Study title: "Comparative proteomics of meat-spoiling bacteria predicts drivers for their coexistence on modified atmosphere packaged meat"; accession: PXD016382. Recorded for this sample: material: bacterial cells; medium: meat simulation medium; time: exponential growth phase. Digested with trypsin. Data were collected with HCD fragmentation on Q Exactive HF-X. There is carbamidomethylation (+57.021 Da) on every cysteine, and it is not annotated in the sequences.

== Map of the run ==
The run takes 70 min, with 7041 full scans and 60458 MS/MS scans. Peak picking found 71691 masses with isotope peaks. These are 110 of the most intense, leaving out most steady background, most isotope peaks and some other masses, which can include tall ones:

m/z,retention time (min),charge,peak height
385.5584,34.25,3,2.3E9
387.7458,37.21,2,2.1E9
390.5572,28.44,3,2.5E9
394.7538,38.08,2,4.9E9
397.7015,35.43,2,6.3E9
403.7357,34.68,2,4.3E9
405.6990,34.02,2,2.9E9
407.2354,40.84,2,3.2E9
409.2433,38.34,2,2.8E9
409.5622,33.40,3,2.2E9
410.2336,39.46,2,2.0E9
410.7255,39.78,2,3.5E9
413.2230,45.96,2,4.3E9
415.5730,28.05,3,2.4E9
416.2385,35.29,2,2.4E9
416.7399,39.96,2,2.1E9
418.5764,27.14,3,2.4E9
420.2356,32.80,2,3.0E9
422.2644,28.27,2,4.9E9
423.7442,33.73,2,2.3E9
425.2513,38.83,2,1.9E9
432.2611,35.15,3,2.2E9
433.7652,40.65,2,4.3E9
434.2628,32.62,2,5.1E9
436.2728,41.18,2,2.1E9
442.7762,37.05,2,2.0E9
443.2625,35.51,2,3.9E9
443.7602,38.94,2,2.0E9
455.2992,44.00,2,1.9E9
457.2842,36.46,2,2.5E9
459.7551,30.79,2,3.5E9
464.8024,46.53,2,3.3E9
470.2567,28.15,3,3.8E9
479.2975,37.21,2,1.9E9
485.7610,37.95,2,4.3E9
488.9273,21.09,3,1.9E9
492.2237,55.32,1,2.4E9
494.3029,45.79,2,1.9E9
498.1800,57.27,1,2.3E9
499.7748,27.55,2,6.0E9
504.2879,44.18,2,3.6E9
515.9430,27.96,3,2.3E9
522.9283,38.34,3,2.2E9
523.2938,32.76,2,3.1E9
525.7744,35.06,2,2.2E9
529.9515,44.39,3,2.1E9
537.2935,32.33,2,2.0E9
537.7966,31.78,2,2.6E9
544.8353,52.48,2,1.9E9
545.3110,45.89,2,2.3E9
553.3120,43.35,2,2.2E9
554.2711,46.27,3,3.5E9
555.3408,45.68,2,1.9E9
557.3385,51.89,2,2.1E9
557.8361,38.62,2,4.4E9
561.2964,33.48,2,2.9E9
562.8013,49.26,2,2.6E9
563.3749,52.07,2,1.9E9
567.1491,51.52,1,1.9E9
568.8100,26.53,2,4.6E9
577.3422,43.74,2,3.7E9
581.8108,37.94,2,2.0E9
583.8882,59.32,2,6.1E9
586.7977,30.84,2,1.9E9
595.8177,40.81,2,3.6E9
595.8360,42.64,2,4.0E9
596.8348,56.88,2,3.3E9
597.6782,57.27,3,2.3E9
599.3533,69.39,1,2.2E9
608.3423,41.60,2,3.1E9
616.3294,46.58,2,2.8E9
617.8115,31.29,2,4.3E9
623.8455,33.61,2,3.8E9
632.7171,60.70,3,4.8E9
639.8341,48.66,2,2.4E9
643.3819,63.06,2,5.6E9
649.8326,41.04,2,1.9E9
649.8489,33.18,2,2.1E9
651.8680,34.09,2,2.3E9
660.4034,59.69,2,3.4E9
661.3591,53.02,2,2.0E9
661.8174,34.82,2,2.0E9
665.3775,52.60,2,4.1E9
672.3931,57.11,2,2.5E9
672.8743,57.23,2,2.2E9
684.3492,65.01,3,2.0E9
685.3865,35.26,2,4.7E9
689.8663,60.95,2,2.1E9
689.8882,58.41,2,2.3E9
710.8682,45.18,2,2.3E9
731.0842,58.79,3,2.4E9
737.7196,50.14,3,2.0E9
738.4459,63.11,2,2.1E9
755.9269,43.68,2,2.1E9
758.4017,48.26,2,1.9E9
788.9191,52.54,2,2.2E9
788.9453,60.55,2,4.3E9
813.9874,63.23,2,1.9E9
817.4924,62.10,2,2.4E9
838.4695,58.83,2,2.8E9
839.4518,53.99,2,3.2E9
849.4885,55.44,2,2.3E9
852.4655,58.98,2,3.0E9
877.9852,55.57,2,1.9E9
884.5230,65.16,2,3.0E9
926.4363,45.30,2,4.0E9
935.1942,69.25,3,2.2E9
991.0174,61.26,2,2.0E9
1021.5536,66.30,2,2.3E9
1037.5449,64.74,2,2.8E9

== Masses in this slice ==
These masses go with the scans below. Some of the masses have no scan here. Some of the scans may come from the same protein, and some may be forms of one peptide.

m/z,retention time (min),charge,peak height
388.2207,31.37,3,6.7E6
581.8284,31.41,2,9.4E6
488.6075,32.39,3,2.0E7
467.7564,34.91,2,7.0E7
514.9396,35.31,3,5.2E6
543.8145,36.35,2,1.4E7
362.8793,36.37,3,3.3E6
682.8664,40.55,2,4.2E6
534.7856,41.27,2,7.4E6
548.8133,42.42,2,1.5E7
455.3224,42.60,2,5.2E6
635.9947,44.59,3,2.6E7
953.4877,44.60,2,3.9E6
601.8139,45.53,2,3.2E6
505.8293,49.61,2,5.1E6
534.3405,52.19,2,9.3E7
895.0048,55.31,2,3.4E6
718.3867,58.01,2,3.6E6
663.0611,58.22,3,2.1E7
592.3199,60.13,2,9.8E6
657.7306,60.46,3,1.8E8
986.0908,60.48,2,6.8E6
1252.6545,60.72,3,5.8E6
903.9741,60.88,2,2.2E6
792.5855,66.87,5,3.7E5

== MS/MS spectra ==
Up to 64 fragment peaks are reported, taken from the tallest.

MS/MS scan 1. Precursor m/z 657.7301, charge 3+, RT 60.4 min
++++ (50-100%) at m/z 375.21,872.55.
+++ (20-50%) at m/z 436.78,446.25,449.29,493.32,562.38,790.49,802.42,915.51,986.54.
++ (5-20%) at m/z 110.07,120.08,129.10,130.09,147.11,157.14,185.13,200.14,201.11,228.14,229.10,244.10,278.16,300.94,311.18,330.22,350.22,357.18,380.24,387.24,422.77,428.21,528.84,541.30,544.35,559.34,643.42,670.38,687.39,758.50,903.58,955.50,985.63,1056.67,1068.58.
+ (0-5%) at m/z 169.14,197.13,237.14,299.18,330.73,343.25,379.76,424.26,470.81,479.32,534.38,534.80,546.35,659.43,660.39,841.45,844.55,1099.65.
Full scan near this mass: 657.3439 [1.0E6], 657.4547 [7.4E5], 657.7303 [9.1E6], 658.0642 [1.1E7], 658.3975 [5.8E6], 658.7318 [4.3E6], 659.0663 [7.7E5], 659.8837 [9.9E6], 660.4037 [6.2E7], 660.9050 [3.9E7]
Best candidate: LVHVLPVNLALDQLAPMK (firm, 99%)
Fragment ions: immonium H 110.07; y1-H2O+ 129.10; y1-NH3+ 130.09; y1+ 147.11; internal-LA-CO 157.14; internal-PV-CO 169.14; internal-LA 185.13; internal-PV 197.13; internal-NL-CO 200.14; internal-NL 228.14; internal-VH 237.14; internal-DQ 244.10; y2+ 278.16; internal-NLA 299.18; internal-PVN 311.18; b6++ 330.22; b3+ 350.22; internal-LDQ 357.18; y3+ 375.21; b7++ 379.76; internal-LPVN 424.26; b8++ 436.78; y4+ 446.25; b4+ 449.29; b9++ 493.32; b10++ 528.84; a5+ 534.38; y5+ 559.34; b5+ 562.38; b6+ 659.43; y6-NH3+ 670.38; y6+ 687.39; b7+ 758.50; y7+ 802.42; b8+ 872.55; y8+ 915.51; b9+ 985.63; y9+ 986.54; b10+ 1056.67
Likely also present: KINNIEENLIFVGQVLK (3+), giving y5+ 544.35; y6+ 643.42; y7+ 790.49; b7+ 841.45; y8+ 903.58; b8+ 955.50; b9+ 1068.58

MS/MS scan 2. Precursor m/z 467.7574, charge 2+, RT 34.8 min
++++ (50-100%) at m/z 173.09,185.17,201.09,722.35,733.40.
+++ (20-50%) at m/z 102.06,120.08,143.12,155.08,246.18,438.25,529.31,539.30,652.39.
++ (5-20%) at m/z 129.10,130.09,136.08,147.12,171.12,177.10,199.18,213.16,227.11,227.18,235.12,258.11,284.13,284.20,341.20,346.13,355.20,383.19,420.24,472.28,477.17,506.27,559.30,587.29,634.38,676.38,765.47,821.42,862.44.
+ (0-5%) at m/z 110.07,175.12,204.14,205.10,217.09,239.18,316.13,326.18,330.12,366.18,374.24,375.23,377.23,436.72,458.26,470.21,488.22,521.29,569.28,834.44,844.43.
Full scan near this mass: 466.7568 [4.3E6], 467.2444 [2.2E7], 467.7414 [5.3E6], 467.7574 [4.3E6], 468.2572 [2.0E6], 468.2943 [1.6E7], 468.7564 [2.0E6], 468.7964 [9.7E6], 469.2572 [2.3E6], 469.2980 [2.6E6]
Best candidate: LVSEEMVK (firm, 98%)
Fragment ions: immonium E 102.06; y1-H2O+ 129.10; y1-NH3+ 130.09; y1+ 147.12; a2+ 185.17; b2+ 213.16; y2+ 246.18; y4+ 506.27; y6+ 722.35; y7+ 821.42
Likely also present: AEGFGPEVK (2+), giving b2+ 201.09; b3+ 258.11; y3+ 375.23; y4+ 472.28; y5+ 529.31; y6+ 676.38; y7+ 733.40; y8+ 862.44

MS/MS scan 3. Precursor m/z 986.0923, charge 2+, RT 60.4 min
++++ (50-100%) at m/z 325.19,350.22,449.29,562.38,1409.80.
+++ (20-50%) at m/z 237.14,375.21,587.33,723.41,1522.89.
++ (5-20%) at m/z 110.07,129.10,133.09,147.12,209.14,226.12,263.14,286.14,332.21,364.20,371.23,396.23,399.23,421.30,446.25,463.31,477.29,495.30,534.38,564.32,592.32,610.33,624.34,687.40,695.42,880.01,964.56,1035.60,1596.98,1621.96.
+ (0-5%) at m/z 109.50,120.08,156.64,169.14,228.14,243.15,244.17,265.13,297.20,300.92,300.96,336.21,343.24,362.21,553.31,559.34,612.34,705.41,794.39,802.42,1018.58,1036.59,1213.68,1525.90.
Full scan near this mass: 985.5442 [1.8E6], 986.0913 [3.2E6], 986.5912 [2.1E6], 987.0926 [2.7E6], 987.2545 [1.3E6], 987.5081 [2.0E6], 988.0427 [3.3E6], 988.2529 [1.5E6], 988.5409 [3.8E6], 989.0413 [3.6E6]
Same neutral mass as scan 1, in a different charge state and at about the same time. Recurring here: that scan's b4+, b5+, y1+, y3+, y4+, y5+, y6+ and y7+.
Best candidate: LVHVLPVNLALDQLAPMK (firm, 99%)
Fragment ions: immonium H 110.07; y1-H2O+ 129.10; y1+ 147.12; internal-VH-CO 209.14; internal-NL 228.14; internal-VH 237.14; b3-H2O+ 332.21; internal-VHV 336.21; b3+ 350.22; y3+ 375.21; a4+ 421.30; y4+ 446.25; b4+ 449.29; internal-PVNLA 495.30; a5+ 534.38; y5+ 559.34; b5+ 562.38; y6+ 687.40; y13++ 705.41; y7+ 802.42; y16++ 880.01; y11+ 1213.68; y13+ 1409.80; y14+ 1522.89; b15+ 1596.98; y15+ 1621.96

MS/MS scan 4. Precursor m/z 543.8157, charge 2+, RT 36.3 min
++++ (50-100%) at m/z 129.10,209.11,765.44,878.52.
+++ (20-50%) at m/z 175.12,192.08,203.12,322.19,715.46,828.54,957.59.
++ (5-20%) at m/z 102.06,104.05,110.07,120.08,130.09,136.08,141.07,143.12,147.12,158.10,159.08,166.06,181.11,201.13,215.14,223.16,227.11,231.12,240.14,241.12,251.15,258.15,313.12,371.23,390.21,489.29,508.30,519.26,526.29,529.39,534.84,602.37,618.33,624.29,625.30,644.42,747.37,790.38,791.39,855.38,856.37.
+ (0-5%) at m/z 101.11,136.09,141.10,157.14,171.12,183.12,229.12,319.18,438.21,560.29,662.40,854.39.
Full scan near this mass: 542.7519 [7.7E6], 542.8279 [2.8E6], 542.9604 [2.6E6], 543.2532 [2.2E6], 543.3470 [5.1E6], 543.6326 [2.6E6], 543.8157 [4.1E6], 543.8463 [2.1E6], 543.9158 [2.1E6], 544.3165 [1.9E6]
Best candidate: AHIYLVNTR (firm, 99%)
Fragment ions: immonium H 110.07; immonium Y 136.08; y1+ 175.12; a2+ 181.11; b2+ 209.11; internal-HI-CO 223.16; internal-HI 251.15; b3+ 322.19; y3+ 390.21; y4+ 489.29; y8++ 508.30; y5+ 602.37; y6+ 765.44; y7+ 878.52
Likely also present: IKPEVNTVEVEASGR (3+), giving y3+ 319.18; y5+ 519.26; y6+ 618.33; y7+ 747.37

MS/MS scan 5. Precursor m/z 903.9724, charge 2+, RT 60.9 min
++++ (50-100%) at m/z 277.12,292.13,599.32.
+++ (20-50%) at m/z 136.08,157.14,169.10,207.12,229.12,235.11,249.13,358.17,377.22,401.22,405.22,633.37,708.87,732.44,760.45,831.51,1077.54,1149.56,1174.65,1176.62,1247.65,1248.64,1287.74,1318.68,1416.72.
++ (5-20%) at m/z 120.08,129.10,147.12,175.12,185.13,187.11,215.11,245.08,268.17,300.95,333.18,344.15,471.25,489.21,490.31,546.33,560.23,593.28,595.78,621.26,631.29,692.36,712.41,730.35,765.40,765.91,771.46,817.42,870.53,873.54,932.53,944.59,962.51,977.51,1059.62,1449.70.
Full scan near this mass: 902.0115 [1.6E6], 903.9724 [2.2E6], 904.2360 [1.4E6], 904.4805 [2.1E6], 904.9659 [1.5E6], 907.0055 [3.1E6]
Best candidate: FELPAVGDWVVTDETK at M+1 (good, 90%)
Fragment ions: immonium F 120.08; y1-H2O+ 129.10; y1+ 147.12; a2+ 249.13; b2+ 277.12; y5+ 593.28; y6+ 692.36; y13++ 708.87; y14++ 765.40; y14++ isotope 765.91; y8+ 977.51; y10+ 1149.56; y11+ 1248.64; y13+ 1416.72

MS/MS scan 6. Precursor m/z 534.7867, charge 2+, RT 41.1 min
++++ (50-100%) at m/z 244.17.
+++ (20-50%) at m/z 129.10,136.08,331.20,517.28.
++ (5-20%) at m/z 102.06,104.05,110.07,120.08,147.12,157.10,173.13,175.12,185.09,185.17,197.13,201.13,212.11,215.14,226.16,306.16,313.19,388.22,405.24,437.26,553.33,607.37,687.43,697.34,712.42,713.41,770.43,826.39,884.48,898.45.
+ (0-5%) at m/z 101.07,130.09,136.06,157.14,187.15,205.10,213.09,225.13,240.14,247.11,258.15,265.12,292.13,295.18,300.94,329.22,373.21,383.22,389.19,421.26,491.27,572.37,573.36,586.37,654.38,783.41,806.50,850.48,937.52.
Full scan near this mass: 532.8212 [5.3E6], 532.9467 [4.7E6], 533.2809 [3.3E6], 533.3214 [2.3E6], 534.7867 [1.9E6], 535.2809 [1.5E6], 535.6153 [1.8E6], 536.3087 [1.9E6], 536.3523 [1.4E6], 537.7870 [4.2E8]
Best candidate: SPNYGIYVR (firm, 99%)
Fragment ions: immonium Y 136.08; a2+ 157.10; y1+ 175.12; b2+ 185.09; y3+ 437.26; y8++ 491.27; y5+ 607.37; y6+ 770.43; y7+ 884.48

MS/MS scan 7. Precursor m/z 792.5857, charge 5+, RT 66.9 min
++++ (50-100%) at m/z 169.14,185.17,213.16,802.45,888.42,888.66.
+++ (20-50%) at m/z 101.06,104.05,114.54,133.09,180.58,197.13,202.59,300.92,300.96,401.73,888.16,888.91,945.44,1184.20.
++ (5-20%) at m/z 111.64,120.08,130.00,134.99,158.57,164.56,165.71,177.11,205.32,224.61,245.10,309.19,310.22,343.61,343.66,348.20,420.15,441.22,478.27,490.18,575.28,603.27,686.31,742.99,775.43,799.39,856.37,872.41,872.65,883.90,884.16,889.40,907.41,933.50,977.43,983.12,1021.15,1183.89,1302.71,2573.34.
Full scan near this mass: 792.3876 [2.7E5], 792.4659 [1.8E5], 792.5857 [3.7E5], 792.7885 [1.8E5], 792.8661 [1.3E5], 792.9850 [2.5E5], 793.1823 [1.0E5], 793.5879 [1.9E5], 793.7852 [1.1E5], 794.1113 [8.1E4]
Best candidate: no confident match

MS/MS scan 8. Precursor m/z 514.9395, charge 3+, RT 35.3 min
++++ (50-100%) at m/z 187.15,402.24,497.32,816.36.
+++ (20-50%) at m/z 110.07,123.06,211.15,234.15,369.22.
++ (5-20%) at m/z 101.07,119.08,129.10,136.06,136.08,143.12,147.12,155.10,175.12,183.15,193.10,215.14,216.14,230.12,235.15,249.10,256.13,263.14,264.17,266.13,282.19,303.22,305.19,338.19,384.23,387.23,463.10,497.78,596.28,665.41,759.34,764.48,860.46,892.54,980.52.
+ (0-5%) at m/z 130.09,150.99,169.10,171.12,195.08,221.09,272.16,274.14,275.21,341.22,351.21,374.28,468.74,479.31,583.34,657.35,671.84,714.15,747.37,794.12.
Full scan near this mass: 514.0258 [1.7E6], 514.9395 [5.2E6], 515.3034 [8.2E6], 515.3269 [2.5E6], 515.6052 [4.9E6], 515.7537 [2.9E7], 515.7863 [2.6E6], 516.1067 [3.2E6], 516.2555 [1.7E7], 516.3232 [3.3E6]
Best candidate: TQGYIDNDYVVKK (good, 90%)
Fragment ions: immonium Q 101.07; y1-H2O+ 129.10; y1-NH3+ 130.09; immonium Y 136.08; y1+ 147.12; b2+ 230.12; y2+ 275.21; y3+ 374.28; y11++ 657.35; y8+ 980.52
Likely also present: TIGYEEYR (2+), giving y1+ 175.12; b2+ 215.14; b3+ 272.16; y2+ 338.19; y4+ 596.28; y5+ 759.34; y6+ 816.36

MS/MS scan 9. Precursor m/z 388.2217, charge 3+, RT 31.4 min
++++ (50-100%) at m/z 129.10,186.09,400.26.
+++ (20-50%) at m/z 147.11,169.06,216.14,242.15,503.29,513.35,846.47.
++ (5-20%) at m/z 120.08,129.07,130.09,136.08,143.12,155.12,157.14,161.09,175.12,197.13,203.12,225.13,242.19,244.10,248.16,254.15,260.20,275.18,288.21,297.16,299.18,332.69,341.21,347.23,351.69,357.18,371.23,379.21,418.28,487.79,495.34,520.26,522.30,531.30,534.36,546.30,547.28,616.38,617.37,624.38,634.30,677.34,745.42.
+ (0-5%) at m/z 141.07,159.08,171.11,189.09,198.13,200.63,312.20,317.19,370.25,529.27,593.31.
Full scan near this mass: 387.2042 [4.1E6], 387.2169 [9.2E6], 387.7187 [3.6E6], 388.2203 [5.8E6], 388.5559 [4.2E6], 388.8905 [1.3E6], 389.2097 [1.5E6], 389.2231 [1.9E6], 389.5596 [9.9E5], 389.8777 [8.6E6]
Best candidate: TSKTELDQLK (firm, 99%)
Fragment ions: y1-H2O+ 129.10; y1-NH3+ 130.09; y1+ 147.11; a2+ 161.09; b2+ 189.09; y2-H2O+ 242.19; y2+ 260.20; b3-H2O+ 299.18; b3+ 317.19; internal-LDQ 357.18; y3-NH3+ 371.23; y8++ 487.79; y4+ 503.29; y9-H2O++ 522.30; b5-H2O+ 529.27; y9++ 531.30; b5+ 547.28; y5+ 616.38; y6+ 745.42; y7+ 846.47

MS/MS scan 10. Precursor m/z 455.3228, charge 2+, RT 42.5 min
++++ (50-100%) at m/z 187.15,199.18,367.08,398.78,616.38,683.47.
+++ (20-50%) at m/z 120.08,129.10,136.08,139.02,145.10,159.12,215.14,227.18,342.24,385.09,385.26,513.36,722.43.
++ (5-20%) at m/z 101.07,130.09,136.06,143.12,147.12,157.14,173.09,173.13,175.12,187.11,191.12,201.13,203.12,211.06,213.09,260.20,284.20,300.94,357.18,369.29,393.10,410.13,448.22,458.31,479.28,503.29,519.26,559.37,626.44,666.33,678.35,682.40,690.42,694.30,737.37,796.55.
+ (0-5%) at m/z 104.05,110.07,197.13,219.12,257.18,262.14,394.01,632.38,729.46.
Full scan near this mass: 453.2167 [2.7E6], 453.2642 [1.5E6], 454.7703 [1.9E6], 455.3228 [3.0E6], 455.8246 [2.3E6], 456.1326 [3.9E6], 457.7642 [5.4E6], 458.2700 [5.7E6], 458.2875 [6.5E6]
Best candidate: ILGIKPLR (firm, 99%)
Fragment ions: y1+ 175.12; a2+ 199.18; b2+ 227.18; y4++ 257.18; b3+ 284.20; y6++ 342.24; y3+ 385.26; y7++ 398.78; y4+ 513.36; y5+ 626.44; y6+ 683.47; y7+ 796.55
Likely also present: TAAFAWDK (2+), giving y1+ 147.12; b2+ 173.09; y2+ 262.14; y3+ 448.22; y4+ 519.26; y5+ 666.33; y6+ 737.37

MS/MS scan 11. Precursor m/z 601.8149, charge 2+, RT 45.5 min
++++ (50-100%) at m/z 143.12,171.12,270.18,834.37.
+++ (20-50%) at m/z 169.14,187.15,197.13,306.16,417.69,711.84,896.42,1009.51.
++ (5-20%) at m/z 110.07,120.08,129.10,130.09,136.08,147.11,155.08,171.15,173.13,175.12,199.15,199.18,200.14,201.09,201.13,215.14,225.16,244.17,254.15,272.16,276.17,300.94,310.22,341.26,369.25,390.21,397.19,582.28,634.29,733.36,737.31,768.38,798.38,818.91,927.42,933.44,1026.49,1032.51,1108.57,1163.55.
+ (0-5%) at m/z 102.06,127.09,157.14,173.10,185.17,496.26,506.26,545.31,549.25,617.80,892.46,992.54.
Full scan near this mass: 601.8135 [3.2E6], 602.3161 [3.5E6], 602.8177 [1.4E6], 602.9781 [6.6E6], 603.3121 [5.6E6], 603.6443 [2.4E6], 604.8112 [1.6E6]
Best candidate: AVVVPGMGADMR (firm, 99%)
Fragment ions: internal-PG-CO 127.09; a2+ 143.12; internal-PG 155.08; internal-VP-CO 169.14; b2+ 171.12; internal-VV-CO 171.15; y1+ 175.12; internal-VP 197.13; internal-VV 199.15; internal-VPG 254.15; b3+ 270.18; y2+ 306.16; a4+ 341.26; b4+ 369.25; y8++ 417.69; y5+ 549.25; y7+ 737.31; y8+ 834.37; y9+ 933.44; y10+ 1032.51

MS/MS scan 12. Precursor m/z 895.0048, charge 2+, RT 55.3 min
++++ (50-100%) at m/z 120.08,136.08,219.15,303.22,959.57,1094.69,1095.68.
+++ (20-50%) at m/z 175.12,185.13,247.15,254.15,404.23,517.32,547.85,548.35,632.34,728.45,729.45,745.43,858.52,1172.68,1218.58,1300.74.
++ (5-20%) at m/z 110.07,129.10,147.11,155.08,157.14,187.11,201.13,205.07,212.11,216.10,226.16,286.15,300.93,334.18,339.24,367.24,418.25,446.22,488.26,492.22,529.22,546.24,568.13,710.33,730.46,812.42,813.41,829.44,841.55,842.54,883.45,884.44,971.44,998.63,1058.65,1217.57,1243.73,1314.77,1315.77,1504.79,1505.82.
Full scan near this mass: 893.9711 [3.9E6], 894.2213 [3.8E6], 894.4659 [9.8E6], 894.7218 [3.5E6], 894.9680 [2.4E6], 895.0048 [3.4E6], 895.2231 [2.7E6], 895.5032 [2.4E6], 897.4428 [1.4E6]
Best candidate: IAVGM[+15.9949]GANVTILDISAAR at M+1 (firm, 99%)
Fragment ions: a2+ 157.14; y1+ 175.12; b2+ 185.13; y4+ 404.23; b5+ 488.26; y5+ 517.32; y6+ 632.34; y7+ 745.43; b9-NH3+ 812.42; b9+ 829.44; y8+ 858.52; y9+ 959.57; y10+ 1058.65; y11+ 1172.68; y12+ 1243.73; y13+ 1300.74; y15+ 1504.79

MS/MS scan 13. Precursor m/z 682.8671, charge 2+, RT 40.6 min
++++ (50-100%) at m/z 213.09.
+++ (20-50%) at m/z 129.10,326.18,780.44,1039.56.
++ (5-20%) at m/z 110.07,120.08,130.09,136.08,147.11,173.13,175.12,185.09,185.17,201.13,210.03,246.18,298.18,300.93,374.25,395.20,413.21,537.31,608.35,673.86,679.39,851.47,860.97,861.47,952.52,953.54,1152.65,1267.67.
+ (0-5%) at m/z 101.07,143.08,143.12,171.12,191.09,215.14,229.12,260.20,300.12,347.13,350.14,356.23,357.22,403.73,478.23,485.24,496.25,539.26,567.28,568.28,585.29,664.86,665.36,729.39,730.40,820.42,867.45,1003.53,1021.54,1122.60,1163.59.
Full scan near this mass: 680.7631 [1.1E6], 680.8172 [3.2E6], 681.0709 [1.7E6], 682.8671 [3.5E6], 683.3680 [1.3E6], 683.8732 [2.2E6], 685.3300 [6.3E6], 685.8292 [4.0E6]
Best candidate: PDISTATAAYQVK (firm, 99%)
Fragment ions: immonium Q 101.07; y1-H2O+ 129.10; y1-NH3+ 130.09; immonium Y 136.08; internal-AA 143.08; y1+ 147.11; internal-IS-CO 173.13; a2+ 185.09; internal-IS 201.13; b2+ 213.09; internal-DI 229.12; y2+ 246.18; a3+ 298.18; b3+ 326.18; y3-H2O+ 356.23; y3-NH3+ 357.22; y3+ 374.25; b4-H2O+ 395.20; b4+ 413.21; b5-H2O+ 496.25; y4+ 537.31; b6-H2O+ 567.28; b6+ 585.29; y5+ 608.35; p-H2O++ 673.86; y6+ 679.39; y7+ 780.44; y8+ 851.47; y9+ 952.52; y10+ 1039.56; y11+ 1152.65; y12+ 1267.67

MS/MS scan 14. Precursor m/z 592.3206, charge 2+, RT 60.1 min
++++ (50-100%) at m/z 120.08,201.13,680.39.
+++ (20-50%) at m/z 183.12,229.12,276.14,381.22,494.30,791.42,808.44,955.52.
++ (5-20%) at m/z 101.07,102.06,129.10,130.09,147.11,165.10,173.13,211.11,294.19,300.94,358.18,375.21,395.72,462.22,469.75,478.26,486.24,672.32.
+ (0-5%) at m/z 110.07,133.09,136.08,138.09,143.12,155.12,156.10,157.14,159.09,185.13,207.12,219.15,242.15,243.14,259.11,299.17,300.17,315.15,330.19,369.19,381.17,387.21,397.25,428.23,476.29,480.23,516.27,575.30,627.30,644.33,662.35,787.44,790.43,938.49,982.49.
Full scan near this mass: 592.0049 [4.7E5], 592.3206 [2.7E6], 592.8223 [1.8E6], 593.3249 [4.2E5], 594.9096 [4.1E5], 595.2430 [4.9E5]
Best candidate: EVFQWLSFK (firm, 99%)
Fragment ions: immonium Q 101.07; a1+ 102.06; immonium F 120.08; y1-H2O+ 129.10; y1-NH3+ 130.09; y1+ 147.11; immonium W 159.09; a2+ 201.13; b2-H2O+ 211.11; b2+ 229.12; internal-FQ 276.14; y2+ 294.19; internal-WL 300.17; b3-H2O+ 358.18; internal-WLS-H2O 369.19; internal-VFQ 375.21; y3+ 381.22; internal-WLS 387.21; y6-H2O++ 395.72; internal-FQW 462.22; y7-NH3++ 469.75; y4-H2O+ 476.29; y7++ 478.26; b4-H2O+ 486.24; y4+ 494.30; internal-FQWL 575.30; b5-H2O+ 672.32; y5+ 680.39; y6-H2O+ 790.43; y6-NH3+ 791.42; y6+ 808.44; y7-NH3+ 938.49; y7+ 955.52

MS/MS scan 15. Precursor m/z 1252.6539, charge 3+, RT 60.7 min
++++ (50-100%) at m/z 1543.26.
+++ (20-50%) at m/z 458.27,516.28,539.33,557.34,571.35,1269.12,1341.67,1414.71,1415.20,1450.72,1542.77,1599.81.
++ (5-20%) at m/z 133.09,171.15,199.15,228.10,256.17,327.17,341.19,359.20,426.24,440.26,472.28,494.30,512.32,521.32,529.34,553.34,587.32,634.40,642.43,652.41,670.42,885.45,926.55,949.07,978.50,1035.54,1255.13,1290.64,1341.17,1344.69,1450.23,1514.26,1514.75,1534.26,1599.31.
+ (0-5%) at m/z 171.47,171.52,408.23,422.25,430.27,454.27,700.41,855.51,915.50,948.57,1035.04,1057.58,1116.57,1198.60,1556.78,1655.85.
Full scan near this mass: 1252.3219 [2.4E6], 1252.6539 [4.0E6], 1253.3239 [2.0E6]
Best candidate: VVGSTLIGQAFTANYYLWGRPDTGEAASQLAPNSAK at M+2 (firm, 99%)
Fragment ions: a2+ 171.15; b2+ 199.15; b3+ 256.17; internal-GSTL 359.20; b5-H2O+ 426.24; y5+ 516.28; a6+ 529.34; b6-H2O+ 539.33; b6+ 557.34; y6+ 587.32; a7+ 642.43; b7-H2O+ 652.41; b7+ 670.42; y7+ 700.41; b9+ 855.51; y18++ 885.45; y9+ 915.50; b10+ 926.55; y19++ 978.50; y20++ 1035.04; y20++ isotope 1035.54; y11+ 1057.58; y21++ 1116.57; y23++ 1255.13; y24++ 1290.64; y25++ 1341.17; y25++ isotope 1341.67; y14+ 1344.69; y26++ 1414.71; y26++ isotope 1415.20; y27++ 1450.23; y27++ isotope 1450.72; y28++ 1514.26; y28++ isotope 1514.75; y29-NH3++ 1534.26; y29++ 1542.77; y29++ isotope 1543.26; y16+ 1556.78; y30++ 1599.31; y30++ isotope 1599.81; y31++ 1655.85

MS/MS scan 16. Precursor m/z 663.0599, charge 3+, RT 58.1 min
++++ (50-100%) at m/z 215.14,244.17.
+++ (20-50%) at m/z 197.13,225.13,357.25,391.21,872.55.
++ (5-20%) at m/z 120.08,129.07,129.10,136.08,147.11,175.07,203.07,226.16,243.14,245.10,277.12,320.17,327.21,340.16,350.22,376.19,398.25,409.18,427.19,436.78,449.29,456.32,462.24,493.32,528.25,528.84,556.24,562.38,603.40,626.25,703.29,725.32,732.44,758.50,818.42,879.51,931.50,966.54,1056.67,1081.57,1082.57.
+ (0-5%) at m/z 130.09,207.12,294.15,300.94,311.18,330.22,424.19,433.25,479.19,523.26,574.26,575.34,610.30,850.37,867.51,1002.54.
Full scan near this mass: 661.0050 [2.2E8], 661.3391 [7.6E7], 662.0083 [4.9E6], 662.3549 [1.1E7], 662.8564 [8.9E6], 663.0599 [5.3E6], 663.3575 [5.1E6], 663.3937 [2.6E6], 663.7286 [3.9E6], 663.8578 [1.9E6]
Relative to scan 3, this peptide measures about 15.99 Da heavier. The peaks in common include scan 3's b3+, b4+, b5+ and y1+. Moved by the same mass: that scan's y3+ to 391.21, y4+ to 462.24, y7+ to 818.42.
Best candidate: LVHVLPVNLALDQLAPM[+15.9949]K (firm, 99%)
Fragment ions: y1-H2O+ 129.10; y1-NH3+ 130.09; y1+ 147.11; y2-NH3+ 277.12; y2+ 294.15; internal-PVN 311.18; y3-CH4SO+ 327.21; b6++ 330.22; b3+ 350.22; y3+ 391.21; y4-CH4SO+ 398.25; b8++ 436.78; b4+ 449.29; y4+ 462.24; b9++ 493.32; b10++ 528.84; b5+ 562.38; b7+ 758.50; y7+ 818.42; y8-CH4SO+ 867.51; b8+ 872.55; y8+ 931.50; y9+ 1002.54; b10+ 1056.67

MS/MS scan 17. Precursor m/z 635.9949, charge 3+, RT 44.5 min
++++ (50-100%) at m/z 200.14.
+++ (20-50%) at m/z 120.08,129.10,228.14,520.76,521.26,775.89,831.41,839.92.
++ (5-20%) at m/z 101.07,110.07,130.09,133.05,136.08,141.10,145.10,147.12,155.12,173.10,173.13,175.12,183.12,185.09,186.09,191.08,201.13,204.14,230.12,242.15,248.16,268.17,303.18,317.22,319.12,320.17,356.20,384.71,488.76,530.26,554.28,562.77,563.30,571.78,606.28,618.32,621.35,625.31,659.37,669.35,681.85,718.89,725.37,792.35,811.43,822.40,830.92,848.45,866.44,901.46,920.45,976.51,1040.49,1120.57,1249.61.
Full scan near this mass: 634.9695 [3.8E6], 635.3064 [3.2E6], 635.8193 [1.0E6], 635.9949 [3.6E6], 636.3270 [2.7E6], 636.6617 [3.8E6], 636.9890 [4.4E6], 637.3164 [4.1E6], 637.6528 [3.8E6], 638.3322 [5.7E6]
Best candidate: NLQTSLESLKADNDETK (firm, 99%)
Fragment ions: immonium Q 101.07; y1-H2O+ 129.10; y1-NH3+ 130.09; y1+ 147.12; internal-SL-CO 173.13; internal-SL-H2O 183.12; a2+ 200.14; internal-SL 201.13; b2+ 228.14; internal-QT 230.12; internal-LQ 242.15; y2+ 248.16; b3+ 356.20; y5+ 606.28; y11++ 625.31; y12++ 681.85; y13++ 725.37; y14++ 775.89; y7+ 792.35; y15-H2O++ 830.92; y15-NH3++ 831.41; y15++ 839.92; y8+ 920.45; y10+ 1120.57; y11+ 1249.61

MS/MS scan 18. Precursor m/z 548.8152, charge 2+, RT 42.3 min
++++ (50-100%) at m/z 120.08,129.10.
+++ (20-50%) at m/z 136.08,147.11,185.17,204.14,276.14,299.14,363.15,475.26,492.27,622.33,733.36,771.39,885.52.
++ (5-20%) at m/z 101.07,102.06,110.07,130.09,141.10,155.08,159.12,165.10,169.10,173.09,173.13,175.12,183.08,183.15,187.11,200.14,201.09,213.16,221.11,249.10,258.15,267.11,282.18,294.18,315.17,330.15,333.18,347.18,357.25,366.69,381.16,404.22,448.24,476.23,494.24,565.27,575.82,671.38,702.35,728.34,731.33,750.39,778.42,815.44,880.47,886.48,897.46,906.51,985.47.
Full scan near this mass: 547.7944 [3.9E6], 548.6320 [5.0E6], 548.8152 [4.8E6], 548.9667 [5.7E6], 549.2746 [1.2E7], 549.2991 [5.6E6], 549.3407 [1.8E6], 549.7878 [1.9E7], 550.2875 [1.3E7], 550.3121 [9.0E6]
Best candidate: LPAIYYTQK (firm, 99%)
Fragment ions: immonium Q 101.07; y1-H2O+ 129.10; y1-NH3+ 130.09; immonium Y 136.08; y1+ 147.11; a2+ 183.15; y2-NH3+ 258.15; b3+ 282.18; y8++ 492.27; y5+ 702.35; y6+ 815.44; y7+ 886.48
Likely also present: EAFQFAAEGK (2+), giving b2+ 201.09; y2+ 204.14; y3+ 333.18; y4+ 404.22; y5+ 475.26; y6+ 622.33; y7+ 750.39; y8+ 897.46

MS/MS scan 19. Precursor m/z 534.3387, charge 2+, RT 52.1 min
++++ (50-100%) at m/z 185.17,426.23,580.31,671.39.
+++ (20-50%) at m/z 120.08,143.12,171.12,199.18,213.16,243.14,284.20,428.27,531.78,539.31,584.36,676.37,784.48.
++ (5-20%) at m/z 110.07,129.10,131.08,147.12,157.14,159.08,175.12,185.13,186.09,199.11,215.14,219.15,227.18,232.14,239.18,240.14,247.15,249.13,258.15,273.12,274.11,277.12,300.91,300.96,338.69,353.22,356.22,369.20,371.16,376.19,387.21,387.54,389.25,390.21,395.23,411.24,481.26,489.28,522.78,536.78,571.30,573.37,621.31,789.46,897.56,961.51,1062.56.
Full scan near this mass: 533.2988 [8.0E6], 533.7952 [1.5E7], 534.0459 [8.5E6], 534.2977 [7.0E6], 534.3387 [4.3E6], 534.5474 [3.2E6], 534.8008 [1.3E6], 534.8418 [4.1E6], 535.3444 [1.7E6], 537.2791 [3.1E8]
Best candidate: GILLSGVPGVR (firm, 99%)
Fragment ions: a2+ 143.12; b2+ 171.12; y1+ 175.12; internal-LSG-H2O 240.14; internal-LSG 258.15; b3+ 284.20; internal-VPGV 353.22; y4-NH3+ 411.24; y4+ 428.27; y6+ 584.36; y7+ 671.39; y8+ 784.48; y9+ 897.56

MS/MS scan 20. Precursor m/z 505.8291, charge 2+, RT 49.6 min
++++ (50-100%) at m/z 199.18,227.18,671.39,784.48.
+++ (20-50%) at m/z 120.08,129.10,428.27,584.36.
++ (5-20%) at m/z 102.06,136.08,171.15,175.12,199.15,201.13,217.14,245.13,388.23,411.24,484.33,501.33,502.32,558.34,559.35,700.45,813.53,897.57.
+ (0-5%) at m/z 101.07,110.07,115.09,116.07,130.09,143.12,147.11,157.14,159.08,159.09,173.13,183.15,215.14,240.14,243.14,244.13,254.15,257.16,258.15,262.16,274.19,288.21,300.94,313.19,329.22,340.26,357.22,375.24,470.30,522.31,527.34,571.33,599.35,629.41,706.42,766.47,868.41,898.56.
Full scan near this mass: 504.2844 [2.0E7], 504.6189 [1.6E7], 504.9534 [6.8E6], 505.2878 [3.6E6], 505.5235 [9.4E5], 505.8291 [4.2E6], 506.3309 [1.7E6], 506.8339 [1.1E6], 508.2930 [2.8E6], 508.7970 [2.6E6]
Compared with scan 19, this peptide measures about 57.02 Da lighter. Recurring here: scan 19's y1+, y4+, y6+, y7+, y8+ and y9+. Shifted by that mass: scan 19's b3+ to 227.18 (b2+ here).
Best candidate: ILLSGVPGVR (firm, 99%)
Fragment ions: internal-LS-CO 173.13; y1+ 175.12; a2+ 199.18; internal-LS 201.13; b2+ 227.18; internal-LSG-H2O 240.14; internal-SGV 244.13; internal-GVP 254.15; y2-NH3+ 257.16; internal-LSG 258.15; y2+ 274.19; b3+ 340.26; internal-LSGV 357.22; y4-NH3+ 411.24; y4+ 428.27; y5+ 527.34; y6+ 584.36; y7+ 671.39; y8-H2O+ 766.47; y8+ 784.48; y9+ 897.57

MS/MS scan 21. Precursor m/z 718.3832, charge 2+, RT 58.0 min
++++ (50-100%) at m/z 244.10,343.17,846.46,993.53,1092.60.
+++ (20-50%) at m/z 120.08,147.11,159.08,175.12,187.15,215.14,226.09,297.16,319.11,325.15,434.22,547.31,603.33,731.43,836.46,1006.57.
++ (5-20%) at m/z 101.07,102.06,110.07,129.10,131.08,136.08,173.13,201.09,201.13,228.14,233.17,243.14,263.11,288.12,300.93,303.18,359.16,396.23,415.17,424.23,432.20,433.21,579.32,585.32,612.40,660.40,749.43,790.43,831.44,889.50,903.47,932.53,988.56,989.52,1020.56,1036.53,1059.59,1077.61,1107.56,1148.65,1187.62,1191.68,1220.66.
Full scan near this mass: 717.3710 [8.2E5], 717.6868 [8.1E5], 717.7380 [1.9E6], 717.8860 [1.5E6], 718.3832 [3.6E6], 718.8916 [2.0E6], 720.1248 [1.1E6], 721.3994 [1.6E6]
Best candidate: SAEAAGLSGLGDIFK (firm, 99%)
Fragment ions: immonium E 102.06; immonium F 120.08; y1-H2O+ 129.10; a2+ 131.08; y1+ 147.11; b2+ 159.08; internal-GLG 228.14; b3+ 288.12; internal-AEAA 343.17; b4+ 359.16; y5+ 579.32; y7+ 749.43; y8+ 836.46; y10-H2O+ 988.56; y10+ 1006.57; y11-H2O+ 1059.59; y11+ 1077.61; y12+ 1148.65

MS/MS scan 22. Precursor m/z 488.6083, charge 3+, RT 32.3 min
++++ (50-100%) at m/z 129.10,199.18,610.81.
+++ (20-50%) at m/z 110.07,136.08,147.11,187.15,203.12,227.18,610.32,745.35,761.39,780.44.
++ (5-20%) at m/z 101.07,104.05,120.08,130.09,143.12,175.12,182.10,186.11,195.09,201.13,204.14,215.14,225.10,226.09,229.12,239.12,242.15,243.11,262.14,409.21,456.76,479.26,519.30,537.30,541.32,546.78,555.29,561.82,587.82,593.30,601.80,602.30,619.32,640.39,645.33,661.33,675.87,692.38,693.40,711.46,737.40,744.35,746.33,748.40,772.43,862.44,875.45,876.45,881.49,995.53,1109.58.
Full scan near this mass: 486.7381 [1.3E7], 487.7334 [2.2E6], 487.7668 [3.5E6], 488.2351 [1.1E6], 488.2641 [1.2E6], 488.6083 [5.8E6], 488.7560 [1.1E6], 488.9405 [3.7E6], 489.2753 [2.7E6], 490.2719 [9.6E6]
Best candidate: IIQNNTSGVKFDK (firm, 99%)
Fragment ions: immonium Q 101.07; immonium F 120.08; y1-H2O+ 129.10; y1-NH3+ 130.09; y1+ 147.11; a2+ 199.18; b2+ 227.18; internal-IQ 242.15; internal-QN 243.11; y2+ 262.14; y3+ 409.21; y4-H2O+ 519.30; y10-NH3++ 546.78; y10++ 555.29; y11-H2O++ 610.32; y11-NH3++ 610.81; y11++ 619.32; y12++ 675.87; y6+ 693.40; y7+ 780.44; y8+ 881.49; y9+ 995.53; y10+ 1109.58

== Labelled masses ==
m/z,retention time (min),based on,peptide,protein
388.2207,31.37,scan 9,TSKTELDQLK,Uncharacterized protein (A0A1D2LPM0)
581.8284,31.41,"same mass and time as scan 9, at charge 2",TSKTELDQLK,Uncharacterized protein (A0A1D2LPM0)
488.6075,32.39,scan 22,IIQNNTSGVKFDK,kdpC
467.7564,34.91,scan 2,LVSEEMVK,ald
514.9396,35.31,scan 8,TQGYIDNDYVVKK,GW domain-containing protein (A0A2X0S6A5)
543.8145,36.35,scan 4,AHIYLVNTR,Acetyltransferase (A0A291KJG0)
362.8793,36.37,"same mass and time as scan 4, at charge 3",AHIYLVNTR,Acetyltransferase (A0A291KJG0)
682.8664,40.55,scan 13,PDISTATAAYQVK,kdpC
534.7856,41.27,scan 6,SPNYGIYVR,GW domain-containing protein (A0A2X0S6A5)
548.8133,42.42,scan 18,LPAIYYTQK,GW domain-containing protein (A0A2X0S6A5)
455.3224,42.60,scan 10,ILGIKPLR,Acetyltransferase (A0A291KJG0)
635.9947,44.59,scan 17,NLQTSLESLKADNDETK,Uncharacterized protein (A0A1D2LPM0)
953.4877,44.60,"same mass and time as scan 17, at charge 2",NLQTSLESLKADNDETK,Uncharacterized protein (A0A1D2LPM0)
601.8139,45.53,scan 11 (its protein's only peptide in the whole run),AVVVPGMGADMR,Putative transcriptional regulator (A0A1D2KS64) (rests on one peptide)
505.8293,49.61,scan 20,ILLSGVPGVR,ald
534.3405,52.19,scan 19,GILLSGVPGVR,ald
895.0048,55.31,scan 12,IAVGM[+15.9949]GANVTILDISAAR at M+1,ald
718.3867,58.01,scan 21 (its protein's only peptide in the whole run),SAEAAGLSGLGDIFK,rplJ (rests on one peptide)
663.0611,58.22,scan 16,LVHVLPVNLALDQLAPM[+15.9949]K,kdpC
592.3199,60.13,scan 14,EVFQWLSFK,Acetyltransferase (A0A291KJG0)
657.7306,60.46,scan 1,LVHVLPVNLALDQLAPMK,kdpC
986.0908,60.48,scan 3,LVHVLPVNLALDQLAPMK,kdpC
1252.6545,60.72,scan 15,VVGSTLIGQAFTANYYLWGRPDTGEAASQLAPNSAK at M+2,kdpC
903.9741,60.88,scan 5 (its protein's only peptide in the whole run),FELPAVGDWVVTDETK at M+1,rsgA (rests on one peptide)
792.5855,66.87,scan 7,unknown,-

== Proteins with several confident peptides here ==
- Scans 1, 3, 13, 15, 16 and 22: 4 peptides of Potassium-transporting ATPase KdpC subunit (kdpC, A0A1D2KLK2). These scans cover residues 57-92, 129-141, 157-169 and 174-191 of its 191 residues.
- Scans 2, 12, 19 and 20: 4 peptides of Alanine dehydrogenase (ald, A0A1D2KR64). These scans cover residues 156-166, 185-202 and 248-255 of its 371 residues.
- Scans 4, 10 and 14: 3 peptides of Acetyltransferase (CNY62_03100, A0A291KJG0). These scans cover residues 291-298, 361-369 and 523-531 of its 599 residues.
- Scans 6, 8 and 18: 3 peptides of GW domain-containing protein (BTBSAS_20132, A0A2X0S6A5). These scans cover residues 150-162, 284-292 and 316-324 of its 509 residues.
- Scans 9 and 17: 2 peptides of Uncharacterized protein (BTBSAS_90058, A0A1D2LPM0). These scans cover residues 77-86 and 179-195 of its 220 residues.